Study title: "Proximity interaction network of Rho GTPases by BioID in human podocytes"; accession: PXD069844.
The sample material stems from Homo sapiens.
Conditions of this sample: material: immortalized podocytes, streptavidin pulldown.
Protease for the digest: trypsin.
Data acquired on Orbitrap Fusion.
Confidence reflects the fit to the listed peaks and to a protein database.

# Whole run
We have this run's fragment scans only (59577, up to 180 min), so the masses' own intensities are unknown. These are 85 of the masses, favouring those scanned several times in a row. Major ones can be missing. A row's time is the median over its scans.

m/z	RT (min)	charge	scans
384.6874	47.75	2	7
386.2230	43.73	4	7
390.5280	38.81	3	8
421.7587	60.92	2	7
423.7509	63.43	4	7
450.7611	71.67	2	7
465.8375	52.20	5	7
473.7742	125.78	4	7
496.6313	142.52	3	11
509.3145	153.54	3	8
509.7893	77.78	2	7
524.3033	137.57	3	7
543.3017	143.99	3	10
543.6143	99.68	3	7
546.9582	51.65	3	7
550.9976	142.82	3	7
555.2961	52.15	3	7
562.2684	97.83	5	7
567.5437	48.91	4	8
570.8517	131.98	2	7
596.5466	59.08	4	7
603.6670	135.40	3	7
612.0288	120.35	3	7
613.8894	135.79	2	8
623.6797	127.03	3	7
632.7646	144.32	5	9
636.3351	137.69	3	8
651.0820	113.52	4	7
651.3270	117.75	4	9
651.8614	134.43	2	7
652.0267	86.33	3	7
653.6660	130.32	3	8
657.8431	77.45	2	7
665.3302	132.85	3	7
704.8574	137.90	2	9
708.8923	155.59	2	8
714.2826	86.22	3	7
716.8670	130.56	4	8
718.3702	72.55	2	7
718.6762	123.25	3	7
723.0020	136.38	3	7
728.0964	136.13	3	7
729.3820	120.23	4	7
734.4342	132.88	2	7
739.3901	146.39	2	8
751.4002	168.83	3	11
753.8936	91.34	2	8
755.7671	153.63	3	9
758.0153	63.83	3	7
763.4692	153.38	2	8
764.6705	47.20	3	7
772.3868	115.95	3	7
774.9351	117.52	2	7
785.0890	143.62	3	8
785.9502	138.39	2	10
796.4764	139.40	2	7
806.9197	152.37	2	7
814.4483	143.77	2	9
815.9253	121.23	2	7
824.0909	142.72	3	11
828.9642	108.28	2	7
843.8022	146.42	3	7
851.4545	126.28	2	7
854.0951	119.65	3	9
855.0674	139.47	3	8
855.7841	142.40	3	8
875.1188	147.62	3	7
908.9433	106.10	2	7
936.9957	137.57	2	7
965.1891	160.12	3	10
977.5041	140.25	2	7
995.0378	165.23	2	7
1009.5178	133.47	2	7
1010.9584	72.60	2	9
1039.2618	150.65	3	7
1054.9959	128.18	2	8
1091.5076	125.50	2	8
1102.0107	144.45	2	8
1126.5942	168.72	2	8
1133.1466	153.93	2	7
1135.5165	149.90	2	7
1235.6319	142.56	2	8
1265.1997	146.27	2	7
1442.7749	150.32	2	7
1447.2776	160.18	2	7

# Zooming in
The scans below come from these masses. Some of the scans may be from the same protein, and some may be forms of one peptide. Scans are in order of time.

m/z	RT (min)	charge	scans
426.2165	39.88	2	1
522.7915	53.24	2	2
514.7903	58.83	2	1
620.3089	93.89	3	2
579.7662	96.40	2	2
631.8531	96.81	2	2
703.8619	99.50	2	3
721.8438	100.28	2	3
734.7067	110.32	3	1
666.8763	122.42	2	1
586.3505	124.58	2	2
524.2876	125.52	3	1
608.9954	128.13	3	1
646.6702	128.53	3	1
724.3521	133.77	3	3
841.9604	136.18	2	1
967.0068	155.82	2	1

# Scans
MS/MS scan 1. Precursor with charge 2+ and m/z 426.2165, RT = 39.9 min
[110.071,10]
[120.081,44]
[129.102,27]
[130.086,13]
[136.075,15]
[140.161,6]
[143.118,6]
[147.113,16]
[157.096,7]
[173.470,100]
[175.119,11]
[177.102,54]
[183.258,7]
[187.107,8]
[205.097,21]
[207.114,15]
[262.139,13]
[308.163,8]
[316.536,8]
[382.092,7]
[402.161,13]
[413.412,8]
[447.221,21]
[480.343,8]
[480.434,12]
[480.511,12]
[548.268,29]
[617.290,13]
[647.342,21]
Assignment: GFVTGGADK (prob. 99%)
Protein: WD repeat-containing protein 3 (WDR3, Q9UNX4)
Peak labels: 147.113 = y(1)+ +K; 262.139 = y(2)+ +D; 447.221 = y(5)+ +GGA; 548.268 = y(6)+ +T; 647.342 = y(7)+ +V; 205.097 = b(2)+ +GF; 129.102 = y(1)-H2O+; 130.086 = y(1)-NH3+; 177.102 = a(2)+; 120.081 = immonium F

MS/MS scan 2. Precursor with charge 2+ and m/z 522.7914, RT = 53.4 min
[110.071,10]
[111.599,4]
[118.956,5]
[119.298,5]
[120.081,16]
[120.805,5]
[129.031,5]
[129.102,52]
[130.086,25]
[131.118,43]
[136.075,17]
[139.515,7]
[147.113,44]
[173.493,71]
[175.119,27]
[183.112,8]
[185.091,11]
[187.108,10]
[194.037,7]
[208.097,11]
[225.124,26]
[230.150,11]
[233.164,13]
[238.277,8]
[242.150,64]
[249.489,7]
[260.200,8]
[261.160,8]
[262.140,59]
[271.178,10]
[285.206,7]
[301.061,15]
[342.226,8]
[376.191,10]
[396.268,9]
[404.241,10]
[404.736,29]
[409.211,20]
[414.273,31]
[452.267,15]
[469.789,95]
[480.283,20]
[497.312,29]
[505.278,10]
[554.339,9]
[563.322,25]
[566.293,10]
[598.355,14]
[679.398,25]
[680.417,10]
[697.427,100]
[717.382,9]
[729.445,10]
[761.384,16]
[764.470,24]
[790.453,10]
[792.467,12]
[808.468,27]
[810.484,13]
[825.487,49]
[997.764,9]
Assignment: no confident match

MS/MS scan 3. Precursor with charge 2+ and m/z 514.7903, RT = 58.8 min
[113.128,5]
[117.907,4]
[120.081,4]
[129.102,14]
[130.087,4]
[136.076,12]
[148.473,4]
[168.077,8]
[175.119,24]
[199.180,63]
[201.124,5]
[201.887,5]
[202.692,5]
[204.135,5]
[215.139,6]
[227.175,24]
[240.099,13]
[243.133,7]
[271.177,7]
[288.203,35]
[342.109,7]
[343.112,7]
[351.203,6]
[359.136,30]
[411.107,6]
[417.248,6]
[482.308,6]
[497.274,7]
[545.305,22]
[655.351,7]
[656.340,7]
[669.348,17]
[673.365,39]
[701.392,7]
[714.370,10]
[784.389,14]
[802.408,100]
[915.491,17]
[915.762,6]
Assignment: LLEQQELR (prob. 99%)
Protein: Nucleolar protein 10 (NOL10, Q9BSC4)
Peak labels: 175.119 = y(1)+ +R; 288.203 = y(2)+ +L; 417.248 = y(3)+ +E; 545.305 = y(4)+ +Q; 673.365 = y(5)+ +Q; 802.408 = y(6)+ +E; 915.491 = y(7)+ +L; 227.175 = b(2)+ +LL; 271.177 = y(2)-NH3+; 655.351 = y(5)-H2O+; 656.340 = y(5)-NH3+; 784.389 = y(6)-H2O+; 199.180 = a(2)+; 215.139 = int LE-CO; 243.133 = int LE

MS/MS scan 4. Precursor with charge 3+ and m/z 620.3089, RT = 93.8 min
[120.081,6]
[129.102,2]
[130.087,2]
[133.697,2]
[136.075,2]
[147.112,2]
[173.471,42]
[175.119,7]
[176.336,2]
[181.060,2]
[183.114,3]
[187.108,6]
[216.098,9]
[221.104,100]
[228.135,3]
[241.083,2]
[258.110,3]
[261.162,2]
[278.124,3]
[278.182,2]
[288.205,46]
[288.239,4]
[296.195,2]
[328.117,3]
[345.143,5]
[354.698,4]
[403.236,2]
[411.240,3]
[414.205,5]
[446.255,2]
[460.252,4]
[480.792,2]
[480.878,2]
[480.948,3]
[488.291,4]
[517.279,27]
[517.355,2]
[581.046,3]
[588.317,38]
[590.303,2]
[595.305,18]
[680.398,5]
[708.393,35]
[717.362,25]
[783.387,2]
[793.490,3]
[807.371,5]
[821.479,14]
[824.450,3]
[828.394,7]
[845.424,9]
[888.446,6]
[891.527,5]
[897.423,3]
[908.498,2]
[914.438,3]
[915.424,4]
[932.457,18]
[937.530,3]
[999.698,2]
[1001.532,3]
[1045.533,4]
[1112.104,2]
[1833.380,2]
Assignment: ELRNDWTVQEFFFK (prob. 99%)
Protein: Isoform 6 of E3 ubiquitin-protein ligase parkin (PRKN, O60260-6)
Peak labels: 147.112 = y(1)+ +K; 588.317 = y(4)+ +FFF; 717.362 = y(5)+ +E; 845.424 = y(6)+ +Q; 1045.533 = y(8)+ +TV; 915.424 = b(7)+; 783.387 = b(12)++; 129.102 = y(1)-H2O+; 130.087 = y(1)-NH3+; 828.394 = y(6)-NH3+; 414.205 = y(6)-H2O++; 897.423 = b(7)-H2O+; 120.081 = immonium F

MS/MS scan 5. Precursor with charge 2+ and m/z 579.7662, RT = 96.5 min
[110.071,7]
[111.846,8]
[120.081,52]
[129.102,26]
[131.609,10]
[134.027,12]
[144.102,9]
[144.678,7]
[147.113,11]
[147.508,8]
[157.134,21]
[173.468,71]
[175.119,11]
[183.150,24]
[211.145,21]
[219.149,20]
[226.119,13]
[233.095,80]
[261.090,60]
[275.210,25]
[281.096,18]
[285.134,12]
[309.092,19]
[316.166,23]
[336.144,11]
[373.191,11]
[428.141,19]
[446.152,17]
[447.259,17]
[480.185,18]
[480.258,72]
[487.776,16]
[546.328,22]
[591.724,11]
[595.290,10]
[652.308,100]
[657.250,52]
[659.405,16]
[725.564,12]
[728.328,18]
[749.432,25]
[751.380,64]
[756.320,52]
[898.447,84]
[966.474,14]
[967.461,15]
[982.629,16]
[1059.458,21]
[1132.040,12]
Assignment: VC(cm)FVGDGFTR (prob. 99%)
Protein: Ribosome biogenesis protein NSA2 homolog (NSA2, O95478)
Peak labels: 175.119 = y(1)+ +R; 480.258 = y(4)+ +GFT; 595.290 = y(5)+ +D; 652.308 = y(6)+ +G; 751.380 = y(7)+ +V; 898.447 = y(8)+ +F; 1059.458 = y(9)+ +C(cm); 261.090 = b(2)+ +VC(cm); 233.095 = a(2)+; 281.096 = int C(cm)F-CO; 309.092 = int C(cm)F; 120.081 = immonium F

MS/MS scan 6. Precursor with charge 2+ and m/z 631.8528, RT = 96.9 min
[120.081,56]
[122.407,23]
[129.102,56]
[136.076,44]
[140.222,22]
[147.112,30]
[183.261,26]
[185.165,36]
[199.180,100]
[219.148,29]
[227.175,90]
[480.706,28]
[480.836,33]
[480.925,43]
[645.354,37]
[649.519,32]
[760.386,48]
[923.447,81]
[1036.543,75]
Assignment: LLLYDANIEAK (prob. 99%)
Protein: Ankyrin repeat domain-containing protein 26 (ANKRD26, Q9UPS8)
Peak labels: 147.112 = y(1)+ +K; 645.354 = y(6)+; 760.386 = y(7)+ +D; 923.447 = y(8)+ +Y; 1036.543 = y(9)+ +L; 227.175 = b(2)+ +LL; 129.102 = y(1)-H2O+; 199.180 = a(2)+; 136.076 = immonium Y

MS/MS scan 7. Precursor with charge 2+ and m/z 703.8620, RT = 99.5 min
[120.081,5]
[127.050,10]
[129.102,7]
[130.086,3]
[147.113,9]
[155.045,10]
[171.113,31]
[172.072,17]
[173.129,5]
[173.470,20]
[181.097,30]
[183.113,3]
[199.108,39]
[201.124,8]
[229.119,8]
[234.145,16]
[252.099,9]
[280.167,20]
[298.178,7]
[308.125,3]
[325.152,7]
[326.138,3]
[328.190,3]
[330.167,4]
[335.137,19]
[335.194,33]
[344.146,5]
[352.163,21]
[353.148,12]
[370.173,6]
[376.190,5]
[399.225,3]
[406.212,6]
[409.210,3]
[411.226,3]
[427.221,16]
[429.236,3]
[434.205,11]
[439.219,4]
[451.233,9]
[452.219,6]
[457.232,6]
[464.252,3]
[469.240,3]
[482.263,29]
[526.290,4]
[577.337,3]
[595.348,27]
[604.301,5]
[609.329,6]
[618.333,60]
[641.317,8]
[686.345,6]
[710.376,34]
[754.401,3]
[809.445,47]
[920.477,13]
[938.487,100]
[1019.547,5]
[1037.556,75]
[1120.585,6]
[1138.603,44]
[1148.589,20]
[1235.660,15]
Assignment: GNPTVEVDLFTSK (prob. 99%)
Protein: Alpha-enolase (ENO1, P06733)
Peak labels: 147.113 = y(1)+ +K; 234.145 = y(2)+ +S; 335.194 = y(3)+ +T; 482.263 = y(4)+ +F; 595.348 = y(5)+ +L; 710.376 = y(6)+ +D; 809.445 = y(7)+ +V; 938.487 = y(8)+ +E; 1037.556 = y(9)+ +V; 1138.603 = y(10)+ +T; 1235.660 = y(11)+ +P; 618.333 = y(11)++; 172.072 = b(2)+ +GN; 370.173 = b(4)+ +PT; 469.240 = b(5)+ +V; 129.102 = y(1)-H2O+; 130.086 = y(1)-NH3+; 464.252 = y(4)-H2O+; 577.337 = y(5)-H2O+; 920.477 = y(8)-H2O+; 1019.547 = y(9)-H2O+; 1120.585 = y(10)-H2O+; 609.329 = y(11)-H2O++; 155.045 = b(2)-NH3+; 252.099 = b(3)-NH3+; 352.163 = b(4)-H2O+; 353.148 = b(4)-NH3+; 451.233 = b(5)-H2O+; 452.219 = b(5)-NH3+; 171.113 = int PT-CO; 173.129 = int TV-CO; 181.097 = int PT-H2O; 183.113 = int TV-H2O; 199.108 = int PT; 201.124 = int TV; 229.119 = int VE; 280.167 = int PTV-H2O; 298.178 = int PTV; 326.138 = int EVD-H2O; 328.190 = int VEV; 330.167 = int TVE; 344.146 = int EVD; 376.190 = int DLF; 427.221 = int PTVE; 429.236 = int TVEV; 457.232 = int EVDL; 526.290 = int PTVEV; 641.317 = int PTVEVD; 120.081 = immonium F

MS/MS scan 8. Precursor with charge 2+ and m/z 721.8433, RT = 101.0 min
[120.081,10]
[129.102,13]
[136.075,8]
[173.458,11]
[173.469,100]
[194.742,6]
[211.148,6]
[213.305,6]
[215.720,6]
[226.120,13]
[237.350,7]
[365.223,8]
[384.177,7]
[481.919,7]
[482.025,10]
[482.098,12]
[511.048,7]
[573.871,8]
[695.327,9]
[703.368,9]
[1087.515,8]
Assignment: unknown

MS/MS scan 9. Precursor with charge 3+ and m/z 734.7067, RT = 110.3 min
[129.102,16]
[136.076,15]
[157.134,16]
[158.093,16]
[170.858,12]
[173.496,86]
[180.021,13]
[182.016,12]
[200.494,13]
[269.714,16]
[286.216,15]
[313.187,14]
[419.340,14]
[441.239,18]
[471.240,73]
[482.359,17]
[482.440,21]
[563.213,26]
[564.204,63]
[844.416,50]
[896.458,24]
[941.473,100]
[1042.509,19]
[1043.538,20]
Assignment: ALQQVIQDYTTPPNEELSR (prob. 90%)
Protein: Translation initiation factor eIF2B subunit delta (EIF2B4, Q9UI10)
Peak labels: 844.416 = y(7)+; 941.473 = y(8)+ +P; 471.240 = y(8)++; 1042.509 = y(9)+ +T; 313.187 = b(3)+ +ALQ; 441.239 = b(4)+ +Q; 158.093 = y(1)-NH3+; 157.134 = a(2)+; 136.076 = immonium Y

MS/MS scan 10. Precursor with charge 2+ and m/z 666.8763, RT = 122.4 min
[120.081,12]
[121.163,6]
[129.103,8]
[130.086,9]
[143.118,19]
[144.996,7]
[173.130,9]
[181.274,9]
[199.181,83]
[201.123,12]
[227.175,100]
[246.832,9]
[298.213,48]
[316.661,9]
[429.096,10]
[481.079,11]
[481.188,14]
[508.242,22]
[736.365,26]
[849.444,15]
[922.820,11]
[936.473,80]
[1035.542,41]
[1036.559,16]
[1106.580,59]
Assignment: LLAVSLLDC(cm)TVK (prob. 99%)
Protein: WD repeat-containing protein 3 (WDR3, Q9UNX4)
Peak labels: 508.242 = y(4)+; 736.365 = y(6)+ +LD; 849.444 = y(7)+ +L; 936.473 = y(8)+ +S; 1035.542 = y(9)+ +V; 1106.580 = y(10)+ +A; 227.175 = b(2)+ +LL; 298.213 = b(3)+ +A; 129.103 = y(1)-H2O+; 130.086 = y(1)-NH3+; 199.181 = a(2)+; 173.130 = int SL-CO; 201.123 = int SL

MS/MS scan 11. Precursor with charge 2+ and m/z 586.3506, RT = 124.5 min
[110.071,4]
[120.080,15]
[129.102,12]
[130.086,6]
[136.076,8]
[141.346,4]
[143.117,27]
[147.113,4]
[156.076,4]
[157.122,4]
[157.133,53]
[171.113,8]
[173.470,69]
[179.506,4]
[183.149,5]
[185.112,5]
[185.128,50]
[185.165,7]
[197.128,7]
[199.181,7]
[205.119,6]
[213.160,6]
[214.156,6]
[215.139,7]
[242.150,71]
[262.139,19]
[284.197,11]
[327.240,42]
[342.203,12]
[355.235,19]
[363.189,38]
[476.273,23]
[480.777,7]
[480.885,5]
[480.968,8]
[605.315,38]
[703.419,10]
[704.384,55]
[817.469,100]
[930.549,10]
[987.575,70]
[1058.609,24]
Assignment: IAVAILDSLEK (prob. 98%)
Protein: Protein zyg-11 homolog B (ZYG11B, Q9C0D3)
Peak labels: 147.113 = y(1)+ +K; 476.273 = y(4)+ +SLE; 704.384 = y(6)+ +LD; 817.469 = y(7)+ +I; 987.575 = y(9)+ +VA; 1058.609 = y(10)+ +A; 185.128 = b(2)+ +IA; 284.197 = b(3)+ +V; 355.235 = b(4)+ +A; 129.102 = y(1)-H2O+; 130.086 = y(1)-NH3+; 157.133 = a(2)+; 327.240 = a(4)+; 143.117 = int AV-CO; 171.113 = int AV; 242.150 = int AVA; 342.203 = int ILD

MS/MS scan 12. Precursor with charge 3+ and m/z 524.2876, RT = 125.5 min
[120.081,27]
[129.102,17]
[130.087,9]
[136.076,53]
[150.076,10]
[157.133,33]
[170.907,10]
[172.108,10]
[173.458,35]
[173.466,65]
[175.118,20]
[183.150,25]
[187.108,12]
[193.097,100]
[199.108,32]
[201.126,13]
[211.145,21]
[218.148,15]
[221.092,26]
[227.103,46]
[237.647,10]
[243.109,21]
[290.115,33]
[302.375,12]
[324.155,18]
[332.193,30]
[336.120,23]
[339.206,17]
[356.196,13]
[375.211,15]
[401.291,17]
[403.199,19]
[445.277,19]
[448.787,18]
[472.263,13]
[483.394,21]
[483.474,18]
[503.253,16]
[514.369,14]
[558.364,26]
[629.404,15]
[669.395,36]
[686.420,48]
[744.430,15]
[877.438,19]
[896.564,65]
Assignment: LPEYPQVDDLLLR (prob. 99%)
Protein: Translation initiation factor eIF2B subunit delta (EIF2B4, Q9UI10)
Peak labels: 175.118 = y(1)+ +R; 401.291 = y(3)+ +LL; 514.369 = y(4)+ +L; 629.404 = y(5)+ +D; 744.430 = y(6)+ +D; 211.145 = b(2)+ +LP; 503.253 = b(4)+ +EY; 183.150 = a(2)+; 136.076 = immonium Y

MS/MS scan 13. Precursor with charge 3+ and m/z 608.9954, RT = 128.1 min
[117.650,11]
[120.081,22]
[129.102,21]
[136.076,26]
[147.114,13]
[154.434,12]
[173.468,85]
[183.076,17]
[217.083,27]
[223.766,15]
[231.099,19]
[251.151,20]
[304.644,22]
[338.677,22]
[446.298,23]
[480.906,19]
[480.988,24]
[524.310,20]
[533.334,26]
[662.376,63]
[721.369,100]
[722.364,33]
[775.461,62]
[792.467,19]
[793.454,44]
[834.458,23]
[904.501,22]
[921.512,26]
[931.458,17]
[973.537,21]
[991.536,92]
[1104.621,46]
Assignment: LHN(deam)NQLISELESSVIK (prob. 50%) or LHNN(deam)QLISELESSVIK (prob. 40%) or LHNNQ(deam)LISELESSVIK (prob. 5%)
Protein: Cytospin-B (SPECC1, Q5M775)
Peak labels for the first candidate: 147.114 = y(1)+ +K; 446.298 = y(4)+ +SVI; 533.334 = y(5)+ +S; 662.376 = y(6)+ +E; 775.461 = y(7)+ +L; 904.501 = y(8)+ +E; 991.536 = y(9)+ +S; 1104.621 = y(10)+ +I; 251.151 = b(2)+ +LH; 304.644 = b(5)++ +N(deam)NQ; 721.369 = b(6)+ +L; 834.458 = b(7)+ +I; 129.102 = y(1)-H2O+; 973.537 = y(9)-H2O+; 217.083 = int SE

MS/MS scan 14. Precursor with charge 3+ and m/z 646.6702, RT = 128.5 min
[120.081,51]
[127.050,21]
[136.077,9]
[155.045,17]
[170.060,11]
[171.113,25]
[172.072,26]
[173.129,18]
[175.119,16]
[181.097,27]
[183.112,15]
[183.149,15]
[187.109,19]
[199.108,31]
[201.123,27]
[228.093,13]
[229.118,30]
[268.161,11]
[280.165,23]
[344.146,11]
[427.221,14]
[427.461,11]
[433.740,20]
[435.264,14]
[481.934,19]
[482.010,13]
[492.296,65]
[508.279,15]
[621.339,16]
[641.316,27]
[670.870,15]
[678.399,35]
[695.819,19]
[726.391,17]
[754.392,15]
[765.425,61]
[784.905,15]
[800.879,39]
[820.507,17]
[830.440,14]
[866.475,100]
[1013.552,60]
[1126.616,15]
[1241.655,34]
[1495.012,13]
Relative to scan 7, this peptide measures about 531.28 Da heavier. Recurring here: scan 7's b(2)+. Moved by the same mass: that scan's y(1)+ to 678.399 (y(5)+ here), y(2)+ to 765.425 (y(6)+ here), y(3)+ to 866.475 (y(7)+ here), y(4)+ to 1013.552 (y(8)+ here), y(5)+ to 1126.616 (y(9)+ here).
Assignment: GNPTVEVDLFTSK(cm)GLFR (prob. 75%)
Protein: Alpha-enolase (ENO1, P06733), if the peptide is right
Peak labels: 175.119 = y(1)+ +R; 435.264 = y(3)+ +LF; 492.296 = y(4)+ +G; 678.399 = y(5)+ +K(cm); 765.425 = y(6)+ +S; 866.475 = y(7)+ +T; 433.740 = y(7)++; 1013.552 = y(8)+ +F; 1126.616 = y(9)+ +L; 1241.655 = y(10)+ +D; 621.339 = y(10)++; 670.870 = y(11)++ +V; 784.905 = y(13)++ +VE; 172.072 = b(2)+ +GN; 726.391 = y(12)-H2O++; 155.045 = b(2)-NH3+; 171.113 = int GL; 173.129 = int TV-CO; 181.097 = int PT-H2O; 183.112 = int TV-H2O; 199.108 = int PT; 201.123 = int TV; 229.118 = int VE; 344.146 = int EVD; 427.221 = int PTVE; 641.316 = int PTVEVD; 120.081 = immonium F

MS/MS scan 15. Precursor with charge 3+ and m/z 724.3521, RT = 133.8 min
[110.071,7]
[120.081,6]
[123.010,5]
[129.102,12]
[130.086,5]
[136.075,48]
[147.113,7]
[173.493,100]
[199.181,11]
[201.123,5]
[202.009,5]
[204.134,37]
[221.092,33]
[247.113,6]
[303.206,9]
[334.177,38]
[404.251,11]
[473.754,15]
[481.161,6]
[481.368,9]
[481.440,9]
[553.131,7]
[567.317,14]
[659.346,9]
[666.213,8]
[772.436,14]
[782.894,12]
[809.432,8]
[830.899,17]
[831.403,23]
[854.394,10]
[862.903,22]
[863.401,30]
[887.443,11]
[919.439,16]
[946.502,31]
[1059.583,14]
Assignment: YGIIC(cm)M(ox)EDLIHEIYTVGK (prob. 99%)
Protein: Large ribosomal subunit protein uL30 (RPL7, P18124)
Peak labels: 147.113 = y(1)+ +K; 204.134 = y(2)+ +G; 303.206 = y(3)+ +V; 404.251 = y(4)+ +T; 567.317 = y(5)+ +Y; 809.432 = y(7)+ +EI; 946.502 = y(8)+ +H; 473.754 = y(8)++; 1059.583 = y(9)+ +I; 862.903 = y(14)++; 919.439 = y(15)++ +I; 221.092 = b(2)+ +YG; 334.177 = b(3)+ +I; 129.102 = y(1)-H2O+; 130.086 = y(1)-NH3+; 830.899 = y(14)-CH4SO++; 854.394 = y(14)-NH3++; 887.443 = y(15)-CH4SO++; 201.123 = int TV; 553.131 = int C(cm)M(ox)ED; 110.071 = immonium H; 136.075 = immonium Y; 831.403 = y(14)-CH4SO++ iso1; 863.401 = y(14)++ iso1

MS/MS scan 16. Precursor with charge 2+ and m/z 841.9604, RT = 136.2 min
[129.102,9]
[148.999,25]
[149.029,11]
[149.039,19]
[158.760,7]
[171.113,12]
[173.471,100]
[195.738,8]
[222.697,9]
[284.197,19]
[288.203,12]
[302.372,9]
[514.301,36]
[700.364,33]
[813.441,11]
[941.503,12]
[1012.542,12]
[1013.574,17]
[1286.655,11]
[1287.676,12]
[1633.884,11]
Assignment: AVLIC(cm)LAQLGEPELR (prob. 99%)
Protein: Telomere length regulation protein TEL2 homolog (TELO2, Q9Y4R8)
Peak labels: 288.203 = y(2)+ +LR; 514.301 = y(4)+ +PE; 700.364 = y(6)+ +GE; 813.441 = y(7)+ +L; 941.503 = y(8)+ +Q; 1012.542 = y(9)+ +A; 1286.655 = y(11)+ +C(cm)L; 171.113 = b(2)+ +AV; 284.197 = b(3)+ +L

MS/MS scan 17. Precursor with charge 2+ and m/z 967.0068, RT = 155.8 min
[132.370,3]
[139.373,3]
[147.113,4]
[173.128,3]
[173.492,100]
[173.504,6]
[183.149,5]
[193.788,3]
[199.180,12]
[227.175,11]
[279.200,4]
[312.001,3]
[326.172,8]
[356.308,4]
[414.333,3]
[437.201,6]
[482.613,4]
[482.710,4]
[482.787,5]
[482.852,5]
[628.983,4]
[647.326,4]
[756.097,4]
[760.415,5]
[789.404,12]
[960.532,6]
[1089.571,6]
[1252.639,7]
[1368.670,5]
Assignment: LLEPLDYETVIEELEK (prob. 99%)
Protein: Dedicator of cytokinesis protein 10 (DOCK10, Q96BY6)
Peak labels: 147.113 = y(1)+ +K; 647.326 = y(5)+; 760.415 = y(6)+ +I; 960.532 = y(8)+ +TV; 1089.571 = y(9)+ +E; 1252.639 = y(10)+ +Y; 789.404 = y(13)++ +PLD; 227.175 = b(2)+ +LL; 199.180 = a(2)+; 326.172 = int PLD

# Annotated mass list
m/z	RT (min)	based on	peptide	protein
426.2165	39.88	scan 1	GFVTGGADK	WDR3
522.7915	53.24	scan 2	unknown	-
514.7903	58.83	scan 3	LLEQQELR	NOL10
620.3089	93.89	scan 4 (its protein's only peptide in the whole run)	ELRNDWTVQEFFFK	PRKN (rests on one peptide)
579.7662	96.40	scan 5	VC(cm)FVGDGFTR	NSA2
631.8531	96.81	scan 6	LLLYDANIEAK	ANKRD26
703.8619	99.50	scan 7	GNPTVEVDLFTSK	ENO1
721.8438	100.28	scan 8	unknown	-
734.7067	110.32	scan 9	ALQQVIQDYTTPPNEELSR	EIF2B4
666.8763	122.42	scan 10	LLAVSLLDC(cm)TVK	WDR3
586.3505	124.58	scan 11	IAVAILDSLEK	ZYG11B
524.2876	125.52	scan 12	LPEYPQVDDLLLR	EIF2B4
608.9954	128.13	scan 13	LHN(deam)NQLISELESSVIK (site uncertain)	SPECC1
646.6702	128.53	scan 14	GNPTVEVDLFTSK(cm)GLFR (uncertain)	ENO1, if the peptide is right
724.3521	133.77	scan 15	YGIIC(cm)M(ox)EDLIHEIYTVGK	RPL7
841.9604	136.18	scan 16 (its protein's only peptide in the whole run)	AVLIC(cm)LAQLGEPELR	TELO2 (rests on one peptide)
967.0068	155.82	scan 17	LLEPLDYETVIEELEK	DOCK10

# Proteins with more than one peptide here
- Scans 1 and 10: 2 peptides of WD repeat-containing protein 3 (WDR3, Q9UNX4). These scans cover residues 510-518 and 563-574 of its 943 residues.
- Scans 9 and 12: 2 peptides of Translation initiation factor eIF2B subunit delta (EIF2B4, Q9UI10). These scans cover residues 144-156 and 232-250 of its 523 residues.